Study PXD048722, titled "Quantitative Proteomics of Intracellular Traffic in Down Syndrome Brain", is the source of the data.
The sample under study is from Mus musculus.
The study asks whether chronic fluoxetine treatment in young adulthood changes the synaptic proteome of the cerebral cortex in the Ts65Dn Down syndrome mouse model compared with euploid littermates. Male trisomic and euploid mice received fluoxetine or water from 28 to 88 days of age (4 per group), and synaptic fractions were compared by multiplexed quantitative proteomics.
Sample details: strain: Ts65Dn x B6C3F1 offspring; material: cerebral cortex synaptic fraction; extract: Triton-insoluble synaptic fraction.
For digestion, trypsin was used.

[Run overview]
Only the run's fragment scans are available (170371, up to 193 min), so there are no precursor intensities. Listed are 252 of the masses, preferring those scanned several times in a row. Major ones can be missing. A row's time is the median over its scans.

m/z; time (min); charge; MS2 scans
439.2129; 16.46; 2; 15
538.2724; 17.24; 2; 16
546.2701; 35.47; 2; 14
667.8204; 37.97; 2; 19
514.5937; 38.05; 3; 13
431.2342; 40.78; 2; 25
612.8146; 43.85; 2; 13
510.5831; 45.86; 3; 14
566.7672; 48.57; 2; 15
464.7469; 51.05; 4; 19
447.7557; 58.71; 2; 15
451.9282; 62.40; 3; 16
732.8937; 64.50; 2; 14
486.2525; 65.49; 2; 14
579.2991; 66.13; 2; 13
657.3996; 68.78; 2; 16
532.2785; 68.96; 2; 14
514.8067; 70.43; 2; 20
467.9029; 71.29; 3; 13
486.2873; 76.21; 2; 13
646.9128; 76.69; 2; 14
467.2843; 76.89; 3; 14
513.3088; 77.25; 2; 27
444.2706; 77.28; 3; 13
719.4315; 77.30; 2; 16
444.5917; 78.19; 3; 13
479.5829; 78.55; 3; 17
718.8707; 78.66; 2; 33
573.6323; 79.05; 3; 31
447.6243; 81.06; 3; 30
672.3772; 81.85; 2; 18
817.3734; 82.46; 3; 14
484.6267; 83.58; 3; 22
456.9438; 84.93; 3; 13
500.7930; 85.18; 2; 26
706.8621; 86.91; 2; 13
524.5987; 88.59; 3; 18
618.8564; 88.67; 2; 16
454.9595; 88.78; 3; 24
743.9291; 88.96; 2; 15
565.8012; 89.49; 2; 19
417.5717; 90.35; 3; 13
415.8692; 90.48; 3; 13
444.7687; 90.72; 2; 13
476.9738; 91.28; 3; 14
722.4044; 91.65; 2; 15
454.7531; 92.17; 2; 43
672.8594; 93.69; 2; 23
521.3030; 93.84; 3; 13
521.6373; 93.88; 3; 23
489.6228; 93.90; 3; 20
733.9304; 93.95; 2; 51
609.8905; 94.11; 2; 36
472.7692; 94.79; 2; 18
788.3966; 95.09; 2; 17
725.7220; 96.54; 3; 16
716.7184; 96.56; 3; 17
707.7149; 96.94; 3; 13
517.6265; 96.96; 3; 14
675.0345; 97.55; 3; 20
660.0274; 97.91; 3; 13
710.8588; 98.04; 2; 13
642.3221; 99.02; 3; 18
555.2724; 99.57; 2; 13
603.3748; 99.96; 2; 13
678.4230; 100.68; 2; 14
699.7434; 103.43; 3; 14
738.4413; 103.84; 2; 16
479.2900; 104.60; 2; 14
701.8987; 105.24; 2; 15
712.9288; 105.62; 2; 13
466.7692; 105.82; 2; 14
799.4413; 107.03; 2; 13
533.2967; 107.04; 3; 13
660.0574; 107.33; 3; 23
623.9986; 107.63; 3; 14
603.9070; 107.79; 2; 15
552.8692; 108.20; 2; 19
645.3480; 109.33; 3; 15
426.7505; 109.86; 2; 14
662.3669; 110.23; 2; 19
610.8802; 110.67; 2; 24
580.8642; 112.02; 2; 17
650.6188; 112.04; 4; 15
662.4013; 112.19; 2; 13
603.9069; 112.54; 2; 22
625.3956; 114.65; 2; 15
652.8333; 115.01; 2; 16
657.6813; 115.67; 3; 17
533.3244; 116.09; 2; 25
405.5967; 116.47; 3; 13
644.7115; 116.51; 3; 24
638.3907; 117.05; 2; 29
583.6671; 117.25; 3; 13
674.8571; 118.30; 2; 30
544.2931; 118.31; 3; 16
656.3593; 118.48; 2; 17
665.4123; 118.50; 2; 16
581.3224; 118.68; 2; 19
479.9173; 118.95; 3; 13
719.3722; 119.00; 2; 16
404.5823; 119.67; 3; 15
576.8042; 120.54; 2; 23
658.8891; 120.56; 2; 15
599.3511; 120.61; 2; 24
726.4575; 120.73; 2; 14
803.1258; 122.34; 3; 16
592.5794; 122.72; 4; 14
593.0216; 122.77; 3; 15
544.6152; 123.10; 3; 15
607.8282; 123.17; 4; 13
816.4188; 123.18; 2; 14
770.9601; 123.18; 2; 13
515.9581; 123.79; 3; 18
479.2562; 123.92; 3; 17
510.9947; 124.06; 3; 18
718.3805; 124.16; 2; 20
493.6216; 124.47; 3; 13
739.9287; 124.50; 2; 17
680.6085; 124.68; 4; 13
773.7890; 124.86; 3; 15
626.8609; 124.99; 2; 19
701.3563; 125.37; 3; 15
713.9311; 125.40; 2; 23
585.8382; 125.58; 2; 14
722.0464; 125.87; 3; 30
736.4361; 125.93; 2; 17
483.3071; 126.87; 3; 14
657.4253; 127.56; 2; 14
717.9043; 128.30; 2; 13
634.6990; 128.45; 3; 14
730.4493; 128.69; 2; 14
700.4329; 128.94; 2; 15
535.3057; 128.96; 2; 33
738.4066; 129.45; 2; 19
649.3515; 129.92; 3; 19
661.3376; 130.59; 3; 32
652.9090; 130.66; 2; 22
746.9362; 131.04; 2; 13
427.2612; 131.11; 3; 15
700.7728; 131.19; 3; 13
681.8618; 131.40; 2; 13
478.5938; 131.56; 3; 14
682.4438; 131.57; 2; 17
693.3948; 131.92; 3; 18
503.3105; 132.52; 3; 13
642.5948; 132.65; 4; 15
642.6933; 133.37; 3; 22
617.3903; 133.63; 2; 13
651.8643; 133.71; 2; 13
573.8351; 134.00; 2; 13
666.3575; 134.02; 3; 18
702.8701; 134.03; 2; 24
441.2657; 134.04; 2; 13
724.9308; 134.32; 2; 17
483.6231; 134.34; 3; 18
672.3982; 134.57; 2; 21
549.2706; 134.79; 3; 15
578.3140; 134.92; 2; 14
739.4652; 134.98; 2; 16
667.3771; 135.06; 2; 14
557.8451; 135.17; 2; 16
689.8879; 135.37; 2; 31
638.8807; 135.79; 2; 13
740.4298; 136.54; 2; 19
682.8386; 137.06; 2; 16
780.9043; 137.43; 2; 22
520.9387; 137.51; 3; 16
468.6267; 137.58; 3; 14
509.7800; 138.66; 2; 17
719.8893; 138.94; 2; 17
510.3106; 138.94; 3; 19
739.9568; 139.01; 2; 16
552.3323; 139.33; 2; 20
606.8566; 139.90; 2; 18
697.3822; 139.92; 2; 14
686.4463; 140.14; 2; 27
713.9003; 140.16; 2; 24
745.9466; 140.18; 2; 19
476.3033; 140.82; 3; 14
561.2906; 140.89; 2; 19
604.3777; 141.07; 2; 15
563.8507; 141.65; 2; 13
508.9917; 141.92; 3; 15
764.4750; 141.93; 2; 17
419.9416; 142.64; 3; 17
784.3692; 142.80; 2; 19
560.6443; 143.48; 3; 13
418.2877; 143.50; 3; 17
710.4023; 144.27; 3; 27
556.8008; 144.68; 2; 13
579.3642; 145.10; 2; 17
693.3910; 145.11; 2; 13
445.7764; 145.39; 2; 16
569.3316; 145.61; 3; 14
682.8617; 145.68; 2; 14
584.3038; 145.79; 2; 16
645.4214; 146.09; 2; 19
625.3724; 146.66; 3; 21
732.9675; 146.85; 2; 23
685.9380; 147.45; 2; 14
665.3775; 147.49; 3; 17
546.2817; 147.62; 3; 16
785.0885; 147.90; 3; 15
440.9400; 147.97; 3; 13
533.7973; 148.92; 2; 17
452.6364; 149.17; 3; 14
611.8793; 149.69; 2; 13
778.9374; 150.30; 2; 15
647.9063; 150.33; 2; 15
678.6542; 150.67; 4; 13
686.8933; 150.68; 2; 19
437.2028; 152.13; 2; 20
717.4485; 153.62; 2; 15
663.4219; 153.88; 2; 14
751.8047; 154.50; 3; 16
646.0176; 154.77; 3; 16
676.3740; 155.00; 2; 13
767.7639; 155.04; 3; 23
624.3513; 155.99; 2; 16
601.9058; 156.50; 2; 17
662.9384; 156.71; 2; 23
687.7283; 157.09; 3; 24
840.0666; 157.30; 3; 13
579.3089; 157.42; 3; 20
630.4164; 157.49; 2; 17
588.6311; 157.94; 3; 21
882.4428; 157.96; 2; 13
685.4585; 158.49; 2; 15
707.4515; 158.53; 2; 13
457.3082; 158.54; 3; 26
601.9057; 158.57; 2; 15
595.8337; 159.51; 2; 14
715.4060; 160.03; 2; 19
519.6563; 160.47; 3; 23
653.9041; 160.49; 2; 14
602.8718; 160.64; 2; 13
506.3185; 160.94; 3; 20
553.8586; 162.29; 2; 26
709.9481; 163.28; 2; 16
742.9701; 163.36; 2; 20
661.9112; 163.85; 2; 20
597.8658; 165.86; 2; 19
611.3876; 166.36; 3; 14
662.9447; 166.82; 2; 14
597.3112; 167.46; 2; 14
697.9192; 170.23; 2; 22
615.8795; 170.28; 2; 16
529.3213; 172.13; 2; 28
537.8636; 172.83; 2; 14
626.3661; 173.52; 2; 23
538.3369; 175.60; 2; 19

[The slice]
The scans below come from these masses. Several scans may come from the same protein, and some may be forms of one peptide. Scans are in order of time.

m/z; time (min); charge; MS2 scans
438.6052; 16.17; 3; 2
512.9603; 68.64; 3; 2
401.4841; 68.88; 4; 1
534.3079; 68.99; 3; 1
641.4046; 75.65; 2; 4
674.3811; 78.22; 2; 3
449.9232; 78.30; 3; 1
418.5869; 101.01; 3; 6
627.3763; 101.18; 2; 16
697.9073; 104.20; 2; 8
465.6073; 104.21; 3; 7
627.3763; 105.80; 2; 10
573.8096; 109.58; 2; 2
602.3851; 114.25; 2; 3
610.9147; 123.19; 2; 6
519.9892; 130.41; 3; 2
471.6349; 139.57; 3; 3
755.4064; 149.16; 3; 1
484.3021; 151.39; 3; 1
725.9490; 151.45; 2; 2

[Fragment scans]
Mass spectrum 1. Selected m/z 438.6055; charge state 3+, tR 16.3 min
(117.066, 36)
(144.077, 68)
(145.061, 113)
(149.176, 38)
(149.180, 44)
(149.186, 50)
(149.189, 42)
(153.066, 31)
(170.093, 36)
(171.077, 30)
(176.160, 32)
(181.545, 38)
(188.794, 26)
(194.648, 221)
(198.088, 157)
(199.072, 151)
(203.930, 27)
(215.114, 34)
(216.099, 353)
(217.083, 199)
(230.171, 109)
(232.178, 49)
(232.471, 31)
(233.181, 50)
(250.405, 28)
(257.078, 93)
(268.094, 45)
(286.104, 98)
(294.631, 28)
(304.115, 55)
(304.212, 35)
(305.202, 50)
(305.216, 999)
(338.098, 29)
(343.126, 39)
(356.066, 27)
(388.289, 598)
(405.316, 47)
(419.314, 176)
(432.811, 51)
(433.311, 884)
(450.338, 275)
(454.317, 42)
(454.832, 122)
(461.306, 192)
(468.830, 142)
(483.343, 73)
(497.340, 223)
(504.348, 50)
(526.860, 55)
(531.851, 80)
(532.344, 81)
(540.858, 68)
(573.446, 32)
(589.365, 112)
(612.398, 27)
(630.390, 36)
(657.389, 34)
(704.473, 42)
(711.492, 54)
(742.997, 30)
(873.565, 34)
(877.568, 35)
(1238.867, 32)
Likeliest peptide: [TMTpro]-KK[TMTpro]AGSQS
ID confidence: 0.30
Alternative assignments: K[TMTpro]K[TMTpro]AGSQS, 0.10
Protein: Calmodulin regulator protein PCP4 (Pcp4, P63054), if the peptide is right
Interpreted peaks, assuming the first:
m/z 305.216: whole tag
m/z 433.311: b(1)
m/z 216.099: y(2)-18
m/z 497.340: b(4)^2+
m/z 217.083: y(2)-17
m/z 468.830: b(3)^2+
m/z 532.344: b(5)-17^2+
m/z 531.851: b(5)-18^2+
m/z 540.858: b(5)^2+
m/z 304.115: y(3)-17
m/z 405.316: a(1)

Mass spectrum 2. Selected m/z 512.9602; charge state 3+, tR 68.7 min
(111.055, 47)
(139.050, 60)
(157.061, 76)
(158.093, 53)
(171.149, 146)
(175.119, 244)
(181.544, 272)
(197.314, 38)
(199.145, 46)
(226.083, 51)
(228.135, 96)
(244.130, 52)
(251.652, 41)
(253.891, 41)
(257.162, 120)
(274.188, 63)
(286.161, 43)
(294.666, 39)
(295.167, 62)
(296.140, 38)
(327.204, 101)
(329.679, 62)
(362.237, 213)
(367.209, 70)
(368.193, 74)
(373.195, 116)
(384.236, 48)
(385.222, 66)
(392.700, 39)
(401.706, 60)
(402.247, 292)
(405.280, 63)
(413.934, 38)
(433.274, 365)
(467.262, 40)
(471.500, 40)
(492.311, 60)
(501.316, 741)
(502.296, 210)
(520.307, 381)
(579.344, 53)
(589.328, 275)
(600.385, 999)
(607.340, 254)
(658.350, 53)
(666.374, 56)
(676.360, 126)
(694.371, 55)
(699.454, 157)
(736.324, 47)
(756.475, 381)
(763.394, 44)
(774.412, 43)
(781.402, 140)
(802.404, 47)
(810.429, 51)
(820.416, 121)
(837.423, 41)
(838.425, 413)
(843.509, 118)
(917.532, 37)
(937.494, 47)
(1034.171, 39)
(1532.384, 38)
Likeliest peptide: [TMTpro]-GASSSSGVVVQVR
ID confidence: 0.99
Protein: Protein stum homolog (Stum, Q0VBF8)
Interpreted peaks:
m/z 600.385: y(5)
m/z 501.316: y(4)
m/z 838.425: b(7)
m/z 756.475: y(7)
m/z 520.307: b(3)
m/z 433.274: b(2)
m/z 402.247: y(3)
m/z 589.328: b(4)-18
m/z 607.340: b(4)
m/z 175.119: y(1)
m/z 362.237: b(1)
m/z 502.296: b(3)-18
m/z 699.454: y(6)
m/z 171.149: int(VV-28)
m/z 781.402: b(6)
m/z 676.360: b(5)-18
m/z 820.416: b(7)-18
m/z 257.162: y(2)-17
m/z 843.509: y(8)
m/z 327.204: int(VVQ)
m/z 228.135: int(VQ)
m/z 385.222: y(3)-17
m/z 274.188: y(2)
m/z 405.280: a(2)
m/z 492.311: a(3)
m/z 666.374: a(5)
m/z 694.371: b(5)
m/z 579.344: a(4)
m/z 158.093: y(1)-17
m/z 244.130: int(SGV)
m/z 810.429: a(7)
m/z 384.236: y(3)-18
m/z 937.494: b(8)
m/z 199.145: int(VV)
m/z 763.394: b(6)-18

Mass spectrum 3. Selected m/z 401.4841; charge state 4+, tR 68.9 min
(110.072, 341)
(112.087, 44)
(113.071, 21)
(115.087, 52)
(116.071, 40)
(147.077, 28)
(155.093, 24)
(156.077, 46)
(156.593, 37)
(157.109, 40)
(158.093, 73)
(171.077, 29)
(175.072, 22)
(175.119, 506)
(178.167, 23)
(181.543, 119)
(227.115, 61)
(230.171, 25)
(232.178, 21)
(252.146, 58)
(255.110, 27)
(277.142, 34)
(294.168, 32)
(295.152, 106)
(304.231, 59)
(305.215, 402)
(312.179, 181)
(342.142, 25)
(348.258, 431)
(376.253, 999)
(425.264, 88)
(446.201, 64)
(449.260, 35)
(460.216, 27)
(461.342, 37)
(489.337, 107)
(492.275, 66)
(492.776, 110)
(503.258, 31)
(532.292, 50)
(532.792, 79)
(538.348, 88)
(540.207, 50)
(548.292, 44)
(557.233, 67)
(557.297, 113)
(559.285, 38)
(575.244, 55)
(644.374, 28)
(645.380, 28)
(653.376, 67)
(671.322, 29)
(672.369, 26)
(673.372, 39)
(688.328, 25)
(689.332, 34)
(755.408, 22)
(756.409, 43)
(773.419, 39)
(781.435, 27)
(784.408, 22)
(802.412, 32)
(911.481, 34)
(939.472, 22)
Likeliest peptide: [TMTpro]-AIESSRDLLHR with an M+2 precursor
ID confidence: 0.99
Protein: Serine beta-lactamase-like protein LACTB, mitochondrial (Lactb, Q9EP89)
Interpreted peaks:
m/z 376.253: b(1)
m/z 175.119: y(1)
m/z 348.258: a(1)
m/z 305.215: whole tag
m/z 110.072: Imm-H
m/z 312.179: y(2)
m/z 492.776: y(8)^2+ M+1
m/z 489.337: b(2)
m/z 295.152: y(2)-17
m/z 425.264: y(3)
m/z 538.348: y(4)
m/z 532.792: b(7)^2+ M+1
m/z 158.093: y(1)-17
m/z 653.376: y(5)
m/z 492.275: y(8)^2+
m/z 446.201: int(SSRD)
m/z 532.292: b(7)^2+
m/z 112.087: Imm-R-17
m/z 157.109: y(1)-18
m/z 156.593: y(2)^2+
m/z 461.342: a(2)
m/z 294.168: y(2)-18
m/z 147.077: int(SS-28)
m/z 645.380: b(9)^2+
m/z 460.216: int(ESSR)
m/z 175.072: int(SS)

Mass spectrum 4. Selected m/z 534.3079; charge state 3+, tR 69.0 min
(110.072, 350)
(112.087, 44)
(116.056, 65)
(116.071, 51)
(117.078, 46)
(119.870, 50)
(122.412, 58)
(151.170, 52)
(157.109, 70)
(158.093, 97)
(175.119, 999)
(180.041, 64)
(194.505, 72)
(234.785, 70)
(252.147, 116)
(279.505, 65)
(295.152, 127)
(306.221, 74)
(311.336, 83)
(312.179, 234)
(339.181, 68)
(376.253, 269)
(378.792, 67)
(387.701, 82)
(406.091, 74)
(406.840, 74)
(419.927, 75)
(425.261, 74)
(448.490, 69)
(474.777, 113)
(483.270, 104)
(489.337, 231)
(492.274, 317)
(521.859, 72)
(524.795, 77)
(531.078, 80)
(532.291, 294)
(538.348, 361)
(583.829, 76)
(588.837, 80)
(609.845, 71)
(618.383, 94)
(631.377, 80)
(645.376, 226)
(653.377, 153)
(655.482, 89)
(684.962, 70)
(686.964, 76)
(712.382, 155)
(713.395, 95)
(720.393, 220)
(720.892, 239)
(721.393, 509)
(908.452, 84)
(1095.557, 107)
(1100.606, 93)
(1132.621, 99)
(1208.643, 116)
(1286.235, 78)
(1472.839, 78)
Likeliest peptide: [TMTpro]-AIESSRDLLHR
ID confidence: 0.99
Protein: Serine beta-lactamase-like protein LACTB, mitochondrial (Lactb, Q9EP89)
Interpreted peaks:
m/z 175.119: y(1)
m/z 538.348: y(4)
m/z 110.072: Imm-H
m/z 492.274: y(8)^2+
m/z 532.291: b(7)^2+
m/z 376.253: b(1)
m/z 312.179: y(2)
m/z 489.337: b(2)
m/z 645.376: b(9)^2+
m/z 653.377: y(5)
m/z 295.152: y(2)-17
m/z 1208.643: y(10)-17
m/z 474.777: b(6)^2+
m/z 1095.557: y(9)-17
m/z 483.270: y(8)-18^2+
m/z 158.093: y(1)-17
m/z 618.383: b(3)
m/z 588.837: b(8)^2+
m/z 425.261: y(3)
m/z 157.109: y(1)-18
m/z 112.087: Imm-R-17

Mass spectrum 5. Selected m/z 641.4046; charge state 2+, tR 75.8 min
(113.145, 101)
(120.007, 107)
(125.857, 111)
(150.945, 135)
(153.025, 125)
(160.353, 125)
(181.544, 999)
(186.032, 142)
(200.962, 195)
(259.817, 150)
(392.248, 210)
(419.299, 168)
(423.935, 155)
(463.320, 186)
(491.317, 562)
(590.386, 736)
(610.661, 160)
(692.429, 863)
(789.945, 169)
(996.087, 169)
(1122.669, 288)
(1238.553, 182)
Likeliest peptide: [TMTpro]-SVVPGSK[TMTpro]
ID confidence: 0.70
Protein: Phosphatidylinositol 3,4,5-trisphosphate-dependent Rac exchanger 1 protein (Prex1, Q69ZK0), if the peptide is right
Interpreted peaks:
m/z 692.429: y(4)
m/z 590.386: b(3)
m/z 491.317: b(2)
m/z 392.248: b(1)
m/z 463.320: a(2)

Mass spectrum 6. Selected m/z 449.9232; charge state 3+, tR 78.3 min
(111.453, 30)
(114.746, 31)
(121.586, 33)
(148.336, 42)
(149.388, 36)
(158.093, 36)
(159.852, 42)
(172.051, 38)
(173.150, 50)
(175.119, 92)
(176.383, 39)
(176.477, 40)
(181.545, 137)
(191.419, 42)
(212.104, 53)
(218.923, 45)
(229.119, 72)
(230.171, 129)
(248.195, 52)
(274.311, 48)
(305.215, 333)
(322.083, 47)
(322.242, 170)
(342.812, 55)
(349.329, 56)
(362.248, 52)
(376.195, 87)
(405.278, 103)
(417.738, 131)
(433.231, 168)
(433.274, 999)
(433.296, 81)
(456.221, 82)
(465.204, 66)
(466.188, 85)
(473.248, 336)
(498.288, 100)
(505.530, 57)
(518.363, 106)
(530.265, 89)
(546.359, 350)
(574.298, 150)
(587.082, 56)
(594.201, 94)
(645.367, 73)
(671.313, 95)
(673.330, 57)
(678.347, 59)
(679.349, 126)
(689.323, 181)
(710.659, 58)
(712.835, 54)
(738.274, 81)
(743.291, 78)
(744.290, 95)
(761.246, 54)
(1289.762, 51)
Likeliest peptide: [TMTpro]-QLLDTPNSR
ID confidence: 0.99
Protein: Metabotropic glutamate receptor 7 (Grm7, Q68ED2)
Interpreted peaks:
m/z 433.274: b(1)
m/z 546.359: b(2)
m/z 473.248: y(4)
m/z 305.215: whole tag
m/z 689.323: y(6)
m/z 574.298: y(5)
m/z 518.363: a(2)
m/z 405.278: a(1)
m/z 671.313: y(6)-18
m/z 175.119: y(1)
m/z 376.195: y(3)
m/z 456.221: y(4)-17
m/z 229.119: int(LD)
m/z 212.104: int(PN)
m/z 158.093: y(1)-17

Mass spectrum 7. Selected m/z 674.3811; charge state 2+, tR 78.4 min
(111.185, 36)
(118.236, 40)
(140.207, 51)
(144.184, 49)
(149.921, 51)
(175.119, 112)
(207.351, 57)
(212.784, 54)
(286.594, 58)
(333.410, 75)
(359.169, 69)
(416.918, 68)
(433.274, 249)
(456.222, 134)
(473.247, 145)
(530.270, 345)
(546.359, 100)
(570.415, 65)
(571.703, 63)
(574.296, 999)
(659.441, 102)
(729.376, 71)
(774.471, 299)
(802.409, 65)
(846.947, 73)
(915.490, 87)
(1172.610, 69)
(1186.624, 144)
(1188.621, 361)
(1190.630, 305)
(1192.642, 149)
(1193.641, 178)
The same neutral mass as scan 6, at another charge and at about the same time. The peaks in common include that scan's b(1), b(2), y(1), y(4) and y(5).
Likeliest peptide: [TMTpro]-QLLDTPNSR
ID confidence: 0.99
Protein: Metabotropic glutamate receptor 7 (Grm7, Q68ED2)
Interpreted peaks:
m/z 574.296: y(5)
m/z 774.471: b(4)
m/z 433.274: b(1)
m/z 473.247: y(4)
m/z 456.222: y(4)-17
m/z 175.119: y(1)
m/z 659.441: b(3)
m/z 546.359: b(2)
m/z 915.490: y(8)
m/z 359.169: y(3)-17
m/z 802.409: y(7)

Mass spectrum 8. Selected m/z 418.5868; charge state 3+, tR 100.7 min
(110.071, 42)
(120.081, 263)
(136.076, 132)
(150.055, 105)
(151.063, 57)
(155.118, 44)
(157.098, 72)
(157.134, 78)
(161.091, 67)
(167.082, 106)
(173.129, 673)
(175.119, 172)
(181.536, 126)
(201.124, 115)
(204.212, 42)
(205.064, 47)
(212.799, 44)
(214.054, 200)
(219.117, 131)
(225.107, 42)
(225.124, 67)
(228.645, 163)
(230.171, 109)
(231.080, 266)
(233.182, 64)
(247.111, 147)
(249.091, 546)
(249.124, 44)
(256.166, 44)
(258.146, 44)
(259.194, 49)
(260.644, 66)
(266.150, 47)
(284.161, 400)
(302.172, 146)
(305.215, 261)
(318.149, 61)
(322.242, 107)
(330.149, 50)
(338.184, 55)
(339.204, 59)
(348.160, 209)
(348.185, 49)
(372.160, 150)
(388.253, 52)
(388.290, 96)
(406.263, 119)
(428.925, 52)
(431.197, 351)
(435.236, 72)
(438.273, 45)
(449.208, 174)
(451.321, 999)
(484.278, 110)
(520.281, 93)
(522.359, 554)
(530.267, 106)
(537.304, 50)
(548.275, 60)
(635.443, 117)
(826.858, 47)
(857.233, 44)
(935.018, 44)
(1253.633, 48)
Likeliest peptide: SLTM[Oxidation]VALAK[TMTpro]
ID confidence: 0.99
Protein: Serine beta-lactamase-like protein LACTB, mitochondrial (Lactb, Q9EP89)
Interpreted peaks:
m/z 451.321: y(1)
m/z 173.129: a(2)
m/z 522.359: y(2)
m/z 249.091: int(TM[Oxidation])
m/z 284.161: b(3)-18
m/z 431.197: b(4)-18
m/z 231.080: int(TM[Oxidation]-18)
m/z 305.215: whole tag
m/z 348.160: int(TM[Oxidation]V)
m/z 449.208: b(4)
m/z 247.111: int(M[Oxidation]V)
m/z 302.172: b(3)
m/z 219.117: int(M[Oxidation]V-28)
m/z 635.443: y(3)
m/z 201.124: b(2)
m/z 484.278: b(5)-64
m/z 530.267: b(5)-18
m/z 520.281: a(5)
m/z 318.149: int(M[Oxidation]VA)
m/z 548.275: b(5)
m/z 330.149: int(TM[Oxidation]V-18)
m/z 256.166: int(ALA)

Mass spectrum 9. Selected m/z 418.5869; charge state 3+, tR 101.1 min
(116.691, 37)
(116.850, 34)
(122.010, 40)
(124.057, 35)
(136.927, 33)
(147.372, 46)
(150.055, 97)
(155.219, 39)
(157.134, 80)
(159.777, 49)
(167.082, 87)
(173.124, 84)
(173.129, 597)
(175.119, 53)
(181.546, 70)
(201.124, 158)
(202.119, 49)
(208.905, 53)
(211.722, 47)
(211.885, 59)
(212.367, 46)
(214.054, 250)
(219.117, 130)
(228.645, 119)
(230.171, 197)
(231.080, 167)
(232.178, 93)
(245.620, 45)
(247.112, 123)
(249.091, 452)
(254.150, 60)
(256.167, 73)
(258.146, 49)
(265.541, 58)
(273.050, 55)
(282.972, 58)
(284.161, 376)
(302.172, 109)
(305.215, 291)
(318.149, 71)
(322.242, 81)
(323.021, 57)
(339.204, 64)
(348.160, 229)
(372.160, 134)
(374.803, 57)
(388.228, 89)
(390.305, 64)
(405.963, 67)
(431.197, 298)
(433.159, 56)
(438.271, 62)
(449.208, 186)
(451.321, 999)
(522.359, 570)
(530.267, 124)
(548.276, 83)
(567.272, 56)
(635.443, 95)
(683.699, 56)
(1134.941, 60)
Same precursor as scan 8 and at about the same time. Recurring here: that scan's b(2), b(3), b(4), b(5), y(1), y(2) and y(3).
Likeliest peptide: SLTM[Oxidation]VALAK[TMTpro]
ID confidence: 0.99
Protein: Serine beta-lactamase-like protein LACTB, mitochondrial (Lactb, Q9EP89)
Interpreted peaks:
m/z 451.321: y(1)
m/z 173.129: a(2)
m/z 522.359: y(2)
m/z 249.091: int(TM[Oxidation])
m/z 284.161: b(3)-18
m/z 431.197: b(4)-18
m/z 305.215: whole tag
m/z 348.160: int(TM[Oxidation]V)
m/z 449.208: b(4)
m/z 231.080: int(TM[Oxidation]-18)
m/z 201.124: b(2)
m/z 219.117: int(M[Oxidation]V-28)
m/z 530.267: b(5)-18
m/z 247.112: int(M[Oxidation]V)
m/z 302.172: b(3)
m/z 635.443: y(3)
m/z 548.276: b(5)
m/z 256.167: int(ALA)
m/z 318.149: int(M[Oxidation]VA)

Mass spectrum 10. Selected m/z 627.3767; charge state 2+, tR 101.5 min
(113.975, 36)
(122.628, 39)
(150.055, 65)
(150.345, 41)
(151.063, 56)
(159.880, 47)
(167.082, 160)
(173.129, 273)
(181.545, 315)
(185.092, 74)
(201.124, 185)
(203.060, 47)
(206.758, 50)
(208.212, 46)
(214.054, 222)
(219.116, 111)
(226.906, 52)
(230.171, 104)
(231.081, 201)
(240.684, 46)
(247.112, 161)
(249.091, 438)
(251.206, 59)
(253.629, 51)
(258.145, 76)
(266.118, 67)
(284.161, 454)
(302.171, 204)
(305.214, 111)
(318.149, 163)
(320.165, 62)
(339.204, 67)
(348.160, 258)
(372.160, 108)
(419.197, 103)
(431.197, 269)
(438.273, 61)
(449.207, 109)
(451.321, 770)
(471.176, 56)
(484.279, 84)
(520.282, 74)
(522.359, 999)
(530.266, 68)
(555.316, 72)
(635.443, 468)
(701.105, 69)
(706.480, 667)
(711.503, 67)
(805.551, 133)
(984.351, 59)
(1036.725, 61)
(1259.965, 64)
The same neutral mass as scan 9, at another charge and at about the same time. The peaks in common include that scan's b(2), b(3), b(4), y(1), y(2) and y(3).
Likeliest peptide: SLTM[Oxidation]VALAK[TMTpro]
ID confidence: 0.99
Protein: Serine beta-lactamase-like protein LACTB, mitochondrial (Lactb, Q9EP89)
Interpreted peaks:
m/z 522.359: y(2)
m/z 451.321: y(1)
m/z 706.480: y(4)
m/z 635.443: y(3)
m/z 284.161: b(3)-18
m/z 249.091: int(TM[Oxidation])
m/z 173.129: a(2)
m/z 431.197: b(4)-18
m/z 348.160: int(TM[Oxidation]V)
m/z 302.171: b(3)
m/z 231.081: int(TM[Oxidation]-18)
m/z 201.124: b(2)
m/z 318.149: int(M[Oxidation]VA)
m/z 247.112: int(M[Oxidation]V)
m/z 805.551: y(5)
m/z 219.116: int(M[Oxidation]V-28)
m/z 305.214: whole tag
m/z 449.207: b(4)
m/z 419.197: int(TM[Oxidation]VA)
m/z 484.279: b(5)-64
m/z 555.316: b(6)-64
m/z 530.266: b(5)-18

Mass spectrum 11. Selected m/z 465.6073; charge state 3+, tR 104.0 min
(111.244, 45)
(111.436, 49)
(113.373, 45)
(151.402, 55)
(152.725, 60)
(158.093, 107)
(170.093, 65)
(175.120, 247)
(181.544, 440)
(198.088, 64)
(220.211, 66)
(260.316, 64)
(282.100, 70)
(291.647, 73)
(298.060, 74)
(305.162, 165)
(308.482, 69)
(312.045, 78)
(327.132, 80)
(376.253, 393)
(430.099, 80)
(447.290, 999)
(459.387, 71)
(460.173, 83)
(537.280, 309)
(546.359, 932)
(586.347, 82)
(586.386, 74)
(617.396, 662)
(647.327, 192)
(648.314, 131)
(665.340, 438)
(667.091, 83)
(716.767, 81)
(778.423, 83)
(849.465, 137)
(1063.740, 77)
Likeliest peptide: [TMTpro]-AAVAIQSQFR
ID confidence: 0.99
Protein: Calmodulin regulator protein PCP4 (Pcp4, P63054)
Interpreted peaks:
m/z 447.290: b(2)
m/z 546.359: b(3)
m/z 617.396: b(4)
m/z 665.340: y(5)
m/z 376.253: b(1)
m/z 537.280: y(4)
m/z 175.120: y(1)
m/z 647.327: y(5)-18
m/z 305.162: y(2)-17
m/z 849.465: y(7)
m/z 648.314: y(5)-17
m/z 158.093: y(1)-17
m/z 778.423: y(6)

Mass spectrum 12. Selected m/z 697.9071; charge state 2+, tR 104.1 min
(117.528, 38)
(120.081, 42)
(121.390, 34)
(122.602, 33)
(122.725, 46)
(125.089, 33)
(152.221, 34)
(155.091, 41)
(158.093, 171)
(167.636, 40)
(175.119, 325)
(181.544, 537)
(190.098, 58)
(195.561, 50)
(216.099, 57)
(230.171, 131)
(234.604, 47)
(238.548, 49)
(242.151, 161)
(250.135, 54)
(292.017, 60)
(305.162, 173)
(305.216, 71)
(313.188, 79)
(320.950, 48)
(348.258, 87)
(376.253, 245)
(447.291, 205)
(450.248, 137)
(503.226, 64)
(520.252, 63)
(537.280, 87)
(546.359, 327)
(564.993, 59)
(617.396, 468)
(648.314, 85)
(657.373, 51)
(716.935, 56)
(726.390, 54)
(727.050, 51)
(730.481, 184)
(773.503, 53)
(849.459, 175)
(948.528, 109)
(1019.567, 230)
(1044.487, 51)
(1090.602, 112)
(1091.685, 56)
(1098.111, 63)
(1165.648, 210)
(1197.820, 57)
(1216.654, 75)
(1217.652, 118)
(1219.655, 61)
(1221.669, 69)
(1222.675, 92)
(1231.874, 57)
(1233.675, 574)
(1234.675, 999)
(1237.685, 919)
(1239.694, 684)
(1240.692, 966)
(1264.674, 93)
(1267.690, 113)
Same neutral mass as scan 11, in a different charge state and at about the same time. Shared peaks include that scan's b(1), b(2), b(3), b(4), y(1), y(4) and y(7).
Likeliest peptide: [TMTpro]-AAVAIQSQFR
ID confidence: 0.99
Protein: Calmodulin regulator protein PCP4 (Pcp4, P63054)
Interpreted peaks:
m/z 617.396: b(4)
m/z 546.359: b(3)
m/z 175.119: y(1)
m/z 376.253: b(1)
m/z 1019.567: y(9)
m/z 447.291: b(2)
m/z 730.481: b(5)
m/z 849.459: y(7)
m/z 305.162: y(2)-17
m/z 158.093: y(1)-17
m/z 242.151: int(AVA)
m/z 450.248: y(3)
m/z 948.528: y(8)
m/z 348.258: a(1)
m/z 537.280: y(4)
m/z 648.314: y(5)-17
m/z 313.188: int(AIQ)
m/z 305.216: whole tag
m/z 520.252: y(4)-17
m/z 120.081: Imm-F

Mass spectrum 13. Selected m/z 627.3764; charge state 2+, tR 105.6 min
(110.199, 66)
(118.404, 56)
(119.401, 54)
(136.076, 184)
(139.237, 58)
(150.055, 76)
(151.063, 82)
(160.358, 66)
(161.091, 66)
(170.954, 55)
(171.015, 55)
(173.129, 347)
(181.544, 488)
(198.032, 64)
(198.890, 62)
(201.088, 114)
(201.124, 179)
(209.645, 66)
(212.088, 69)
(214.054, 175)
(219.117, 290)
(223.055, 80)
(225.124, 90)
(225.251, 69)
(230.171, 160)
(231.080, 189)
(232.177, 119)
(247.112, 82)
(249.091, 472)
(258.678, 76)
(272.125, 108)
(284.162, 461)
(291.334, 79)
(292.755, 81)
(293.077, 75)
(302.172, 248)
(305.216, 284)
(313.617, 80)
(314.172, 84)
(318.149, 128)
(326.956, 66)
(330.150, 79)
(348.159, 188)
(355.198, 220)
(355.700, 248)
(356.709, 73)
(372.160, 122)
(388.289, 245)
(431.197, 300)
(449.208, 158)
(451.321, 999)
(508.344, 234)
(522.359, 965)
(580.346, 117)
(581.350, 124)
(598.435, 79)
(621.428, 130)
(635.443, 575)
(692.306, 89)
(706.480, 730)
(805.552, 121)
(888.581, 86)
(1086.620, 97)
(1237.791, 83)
The same neutral mass as scan 8, in a different charge state, but 5 min later. Recurring here: that scan's b(2), b(3), b(4), y(1), y(2) and y(3).
Likeliest peptide: SLTM[Oxidation]VALAK[TMTpro]
ID confidence: 0.99
Protein: Serine beta-lactamase-like protein LACTB, mitochondrial (Lactb, Q9EP89)
Interpreted peaks:
m/z 451.321: y(1)
m/z 522.359: y(2)
m/z 706.480: y(4)
m/z 635.443: y(3)
m/z 249.091: int(TM[Oxidation])
m/z 284.162: b(3)-18
m/z 173.129: a(2)
m/z 431.197: b(4)-18
m/z 219.117: int(M[Oxidation]V-28)
m/z 305.216: whole tag
m/z 302.172: b(3)
m/z 231.080: int(TM[Oxidation]-18)
m/z 348.159: int(TM[Oxidation]V)
m/z 201.124: b(2)
m/z 449.208: b(4)
m/z 318.149: int(M[Oxidation]VA)
m/z 805.552: y(5)
m/z 888.581: y(6)-64
m/z 247.112: int(M[Oxidation]V)
m/z 330.150: int(TM[Oxidation]V-18)

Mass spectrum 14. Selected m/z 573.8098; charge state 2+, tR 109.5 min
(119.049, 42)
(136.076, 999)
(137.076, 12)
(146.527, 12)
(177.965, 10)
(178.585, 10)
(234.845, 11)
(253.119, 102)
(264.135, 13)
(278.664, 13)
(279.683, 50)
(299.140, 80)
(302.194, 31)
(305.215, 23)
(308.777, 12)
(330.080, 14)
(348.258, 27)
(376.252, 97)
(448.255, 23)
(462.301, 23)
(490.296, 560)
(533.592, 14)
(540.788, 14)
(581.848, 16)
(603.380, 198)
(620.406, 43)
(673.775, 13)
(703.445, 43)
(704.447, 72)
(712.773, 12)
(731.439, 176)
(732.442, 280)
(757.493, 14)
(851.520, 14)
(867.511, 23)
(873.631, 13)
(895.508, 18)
Likeliest peptide: [TMTpro]-ANLQYYA
ID confidence: 0.90
Protein: 26S proteasome regulatory subunit 6A (Psmc3, O88685)
Interpreted peaks:
m/z 136.076: Imm-Y
m/z 490.296: b(2)
m/z 603.380: b(3)
m/z 731.439: b(4)
m/z 253.119: y(2)
m/z 376.252: b(1)
m/z 703.445: a(4)
m/z 348.258: a(1)
m/z 462.301: a(2)
m/z 305.215: whole tag

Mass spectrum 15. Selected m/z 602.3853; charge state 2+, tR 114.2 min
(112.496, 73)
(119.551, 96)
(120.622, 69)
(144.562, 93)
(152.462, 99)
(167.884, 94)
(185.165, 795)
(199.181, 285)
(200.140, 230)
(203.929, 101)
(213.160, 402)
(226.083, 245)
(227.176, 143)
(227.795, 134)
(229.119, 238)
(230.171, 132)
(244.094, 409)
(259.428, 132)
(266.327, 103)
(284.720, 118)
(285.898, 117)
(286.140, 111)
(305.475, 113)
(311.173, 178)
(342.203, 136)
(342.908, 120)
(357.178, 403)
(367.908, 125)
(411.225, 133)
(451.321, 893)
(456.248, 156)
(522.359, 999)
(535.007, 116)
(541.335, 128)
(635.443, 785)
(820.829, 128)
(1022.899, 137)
Likeliest peptide: LVENILAK[TMTpro]
ID confidence: 0.99
Protein: Phosphatidylinositol 3,4,5-trisphosphate-dependent Rac exchanger 1 protein (Prex1, Q69ZK0)
Interpreted peaks:
m/z 522.359: y(2)
m/z 451.321: y(1)
m/z 185.165: a(2)
m/z 635.443: y(3)
m/z 244.094: int(EN)
m/z 357.178: int(ENI)
m/z 213.160: b(2)
m/z 199.181: int(IL-28)
m/z 226.083: int(EN-18)
m/z 229.119: int(VE)
m/z 456.248: b(4)
m/z 227.176: int(IL)
m/z 342.203: b(3)

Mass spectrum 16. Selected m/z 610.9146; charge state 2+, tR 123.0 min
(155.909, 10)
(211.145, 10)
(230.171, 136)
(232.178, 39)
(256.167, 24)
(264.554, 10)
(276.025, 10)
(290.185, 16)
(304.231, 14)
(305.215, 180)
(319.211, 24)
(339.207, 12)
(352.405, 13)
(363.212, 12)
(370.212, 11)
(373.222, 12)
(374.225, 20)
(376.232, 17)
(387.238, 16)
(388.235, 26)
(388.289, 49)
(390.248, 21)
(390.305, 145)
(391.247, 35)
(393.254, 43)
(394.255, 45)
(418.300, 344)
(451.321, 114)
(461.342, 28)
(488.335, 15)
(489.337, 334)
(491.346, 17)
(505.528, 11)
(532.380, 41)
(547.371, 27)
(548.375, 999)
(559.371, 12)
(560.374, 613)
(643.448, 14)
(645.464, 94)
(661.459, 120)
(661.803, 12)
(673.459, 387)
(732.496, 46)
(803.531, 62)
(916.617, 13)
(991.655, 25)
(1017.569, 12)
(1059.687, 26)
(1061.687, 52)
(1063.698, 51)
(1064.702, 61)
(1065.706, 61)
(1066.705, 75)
Likeliest peptide: unknown

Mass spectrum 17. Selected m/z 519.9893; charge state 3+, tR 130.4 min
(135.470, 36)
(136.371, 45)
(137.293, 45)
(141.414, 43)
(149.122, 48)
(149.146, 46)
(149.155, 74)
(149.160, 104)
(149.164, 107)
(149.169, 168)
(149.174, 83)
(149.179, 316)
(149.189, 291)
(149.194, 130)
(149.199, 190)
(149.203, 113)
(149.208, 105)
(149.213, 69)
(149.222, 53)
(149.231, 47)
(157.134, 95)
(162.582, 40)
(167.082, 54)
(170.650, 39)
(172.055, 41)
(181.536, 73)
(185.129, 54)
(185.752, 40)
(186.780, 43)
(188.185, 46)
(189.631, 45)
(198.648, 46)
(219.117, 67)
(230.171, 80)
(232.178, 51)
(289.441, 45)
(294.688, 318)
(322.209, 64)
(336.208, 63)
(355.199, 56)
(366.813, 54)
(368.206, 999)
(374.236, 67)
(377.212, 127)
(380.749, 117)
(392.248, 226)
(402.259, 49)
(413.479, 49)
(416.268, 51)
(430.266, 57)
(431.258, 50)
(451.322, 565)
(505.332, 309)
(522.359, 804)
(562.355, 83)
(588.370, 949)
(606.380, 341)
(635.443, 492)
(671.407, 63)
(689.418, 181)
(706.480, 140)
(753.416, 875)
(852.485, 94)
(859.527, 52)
Against scan 9, this peptide measures about 304.21 Da heavier. The peaks in common include that scan's y(1), y(2) and y(3). Shifted by that mass: scan 9's b(2) to 505.332, b(3) to 606.380, b(4) to 753.416, b(5) to 852.485.
Likeliest peptide: [TMTpro]-SLTM[Oxidation]VALAK[TMTpro]
ID confidence: 0.99
Protein: Serine beta-lactamase-like protein LACTB, mitochondrial (Lactb, Q9EP89)
Interpreted peaks:
m/z 588.370: b(3)-18
m/z 753.416: b(4)
m/z 522.359: y(2)
m/z 451.322: y(1)
m/z 635.443: y(3)
m/z 606.380: b(3)
m/z 505.332: b(2)
m/z 392.248: b(1)
m/z 689.418: b(4)-64
m/z 706.480: y(4)
m/z 157.134: int(AL-28)
m/z 852.485: b(5)
m/z 185.129: int(AL)
m/z 859.527: b(6)-64

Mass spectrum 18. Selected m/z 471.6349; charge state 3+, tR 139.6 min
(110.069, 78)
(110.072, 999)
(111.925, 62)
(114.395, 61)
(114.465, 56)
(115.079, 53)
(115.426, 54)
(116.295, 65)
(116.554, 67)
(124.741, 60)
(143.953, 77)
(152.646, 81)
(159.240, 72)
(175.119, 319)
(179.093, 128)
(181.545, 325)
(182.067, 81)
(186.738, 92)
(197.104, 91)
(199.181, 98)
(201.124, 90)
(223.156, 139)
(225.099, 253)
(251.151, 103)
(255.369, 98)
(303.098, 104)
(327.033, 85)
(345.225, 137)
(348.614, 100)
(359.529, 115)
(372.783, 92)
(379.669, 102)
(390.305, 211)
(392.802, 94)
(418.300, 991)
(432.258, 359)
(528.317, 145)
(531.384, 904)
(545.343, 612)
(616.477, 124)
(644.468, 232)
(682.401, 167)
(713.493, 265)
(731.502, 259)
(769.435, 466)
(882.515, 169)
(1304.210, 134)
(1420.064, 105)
Likeliest peptide: [TMTpro]-LLISHLSGIR
ID confidence: 0.99
Protein: Serine beta-lactamase-like protein LACTB, mitochondrial (Lactb, Q9EP89)
Interpreted peaks:
m/z 110.072: Imm-H
m/z 418.300: b(1)
m/z 531.384: b(2)
m/z 545.343: y(5)
m/z 769.435: y(7)
m/z 432.258: y(4)
m/z 175.119: y(1)
m/z 713.493: b(4)-18
m/z 731.502: b(4)
m/z 225.099: int(SH)
m/z 644.468: b(3)
m/z 390.305: a(1)
m/z 882.515: y(8)
m/z 682.401: y(6)
m/z 528.317: y(5)-17
m/z 223.156: int(HL-28)
m/z 345.225: y(3)
m/z 616.477: a(3)
m/z 251.151: int(HL)
m/z 197.104: int(SH-28)
m/z 201.124: int(IS)

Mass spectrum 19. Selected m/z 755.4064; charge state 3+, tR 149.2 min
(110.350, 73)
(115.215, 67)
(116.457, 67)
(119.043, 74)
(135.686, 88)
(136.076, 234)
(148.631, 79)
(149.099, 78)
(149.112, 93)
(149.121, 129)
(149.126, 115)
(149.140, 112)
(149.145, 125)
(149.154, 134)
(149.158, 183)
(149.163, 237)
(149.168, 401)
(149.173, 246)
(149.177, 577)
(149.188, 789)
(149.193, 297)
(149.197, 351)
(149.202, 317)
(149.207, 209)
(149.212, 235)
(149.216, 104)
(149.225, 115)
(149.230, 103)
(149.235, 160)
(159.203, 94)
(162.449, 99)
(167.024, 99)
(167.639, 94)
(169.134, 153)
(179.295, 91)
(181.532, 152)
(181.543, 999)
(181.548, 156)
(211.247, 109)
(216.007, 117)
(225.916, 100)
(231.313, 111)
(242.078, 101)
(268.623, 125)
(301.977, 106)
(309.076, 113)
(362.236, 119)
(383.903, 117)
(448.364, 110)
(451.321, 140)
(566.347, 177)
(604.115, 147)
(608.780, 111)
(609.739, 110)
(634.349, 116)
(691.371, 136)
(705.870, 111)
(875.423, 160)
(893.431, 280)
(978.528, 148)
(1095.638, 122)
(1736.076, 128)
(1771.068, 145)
Likeliest peptide: [TMTpro]-GSGQGDSLYPVGYLDK[TMTpro]
ID confidence: 0.90
Protein: ER membrane protein complex subunit 4 (Emc4, Q9CZX9)
Interpreted peaks:
m/z 893.431: b(7)
m/z 136.076: Imm-Y
m/z 566.347: y(2)
m/z 875.423: b(7)-18
m/z 451.321: y(1)
m/z 691.371: b(5)
m/z 1095.638: y(7)
m/z 362.236: b(1)
m/z 634.349: b(4)

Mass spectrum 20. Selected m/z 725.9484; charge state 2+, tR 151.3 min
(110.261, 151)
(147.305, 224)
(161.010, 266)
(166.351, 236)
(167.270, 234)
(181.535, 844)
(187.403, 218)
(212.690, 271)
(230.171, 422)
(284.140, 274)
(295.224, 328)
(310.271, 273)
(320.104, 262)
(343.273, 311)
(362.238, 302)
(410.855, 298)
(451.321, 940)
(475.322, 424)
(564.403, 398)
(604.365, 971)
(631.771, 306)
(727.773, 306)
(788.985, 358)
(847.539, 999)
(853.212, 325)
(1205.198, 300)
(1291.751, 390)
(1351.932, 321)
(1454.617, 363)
Likeliest peptide: [TMTpro]-GIEPWLK[TMTpro]
ID confidence: 0.98
Protein: Serine/threonine-protein phosphatase 6 regulatory subunit 2 (Ppp6r2, Q8R3Q2)
Interpreted peaks:
m/z 847.539: y(4)
m/z 604.365: b(3)
m/z 451.321: y(1)
m/z 475.322: b(2)
m/z 564.403: y(2)
m/z 362.238: b(1)

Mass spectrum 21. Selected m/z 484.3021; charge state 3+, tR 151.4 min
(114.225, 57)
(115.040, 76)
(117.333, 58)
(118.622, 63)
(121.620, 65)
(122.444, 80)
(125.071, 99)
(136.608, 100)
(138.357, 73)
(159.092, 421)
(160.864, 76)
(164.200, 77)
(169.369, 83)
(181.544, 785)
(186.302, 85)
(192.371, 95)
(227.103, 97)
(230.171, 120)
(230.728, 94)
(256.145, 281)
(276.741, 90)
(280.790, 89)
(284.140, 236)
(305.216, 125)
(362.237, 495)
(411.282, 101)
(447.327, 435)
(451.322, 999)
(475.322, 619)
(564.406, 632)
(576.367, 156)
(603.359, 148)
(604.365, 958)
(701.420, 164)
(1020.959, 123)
The same neutral mass as scan 20, in a different charge state and at about the same time. The peaks in common include scan 20's b(1), b(2), b(3), y(1) and y(2).
Likeliest peptide: [TMTpro]-GIEPWLK[TMTpro]
ID confidence: 0.99
Protein: Serine/threonine-protein phosphatase 6 regulatory subunit 2 (Ppp6r2, Q8R3Q2)
Interpreted peaks:
m/z 451.322: y(1)
m/z 604.365: b(3)
m/z 564.406: y(2)
m/z 475.322: b(2)
m/z 362.237: b(1)
m/z 447.327: a(2)
m/z 159.092: Imm-W
m/z 256.145: int(PW-28)
m/z 284.140: int(PW)
m/z 701.420: b(4)
m/z 576.367: a(3)
m/z 305.216: whole tag
m/z 227.103: int(EP)

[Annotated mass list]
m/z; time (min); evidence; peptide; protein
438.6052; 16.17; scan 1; [TMTpro]-KK[TMTpro]AGSQS (only a guess); Pcp4, if the peptide is right
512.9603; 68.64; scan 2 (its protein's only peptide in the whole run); [TMTpro]-GASSSSGVVVQVR; Stum (rests on one peptide)
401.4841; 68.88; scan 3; [TMTpro]-AIESSRDLLHR with an M+2 precursor; Lactb
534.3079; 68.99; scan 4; [TMTpro]-AIESSRDLLHR; Lactb
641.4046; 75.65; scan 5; [TMTpro]-SVVPGSK[TMTpro] (uncertain); Prex1, if the peptide is right
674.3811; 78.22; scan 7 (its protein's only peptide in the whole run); [TMTpro]-QLLDTPNSR; Grm7 (rests on one peptide)
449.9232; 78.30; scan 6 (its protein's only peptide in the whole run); [TMTpro]-QLLDTPNSR; Grm7 (rests on one peptide)
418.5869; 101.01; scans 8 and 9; SLTM[Oxidation]VALAK[TMTpro]; Lactb
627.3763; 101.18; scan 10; SLTM[Oxidation]VALAK[TMTpro]; Lactb
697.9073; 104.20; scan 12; [TMTpro]-AAVAIQSQFR; Pcp4
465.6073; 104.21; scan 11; [TMTpro]-AAVAIQSQFR; Pcp4
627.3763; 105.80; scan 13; SLTM[Oxidation]VALAK[TMTpro]; Lactb
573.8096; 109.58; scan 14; [TMTpro]-ANLQYYA; Psmc3
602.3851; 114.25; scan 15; LVENILAK[TMTpro]; Prex1
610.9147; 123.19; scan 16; not assigned; -
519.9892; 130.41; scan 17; [TMTpro]-SLTM[Oxidation]VALAK[TMTpro]; Lactb
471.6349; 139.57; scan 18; [TMTpro]-LLISHLSGIR; Lactb
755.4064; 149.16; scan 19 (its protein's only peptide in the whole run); [TMTpro]-GSGQGDSLYPVGYLDK[TMTpro]; Emc4 (rests on one peptide)
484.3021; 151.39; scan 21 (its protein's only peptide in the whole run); [TMTpro]-GIEPWLK[TMTpro]; Ppp6r2 (rests on one peptide)
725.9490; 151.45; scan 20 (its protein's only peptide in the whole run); [TMTpro]-GIEPWLK[TMTpro]; Ppp6r2 (rests on one peptide)

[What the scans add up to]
- Scans 3, 4, 8, 9, 10, 13, 17 and 18: 3 peptides of Serine beta-lactamase-like protein LACTB, mitochondrial (Lactb, Q9EP89). These scans cover residues 105-115, 166-174 and 210-219 of its 551 residues.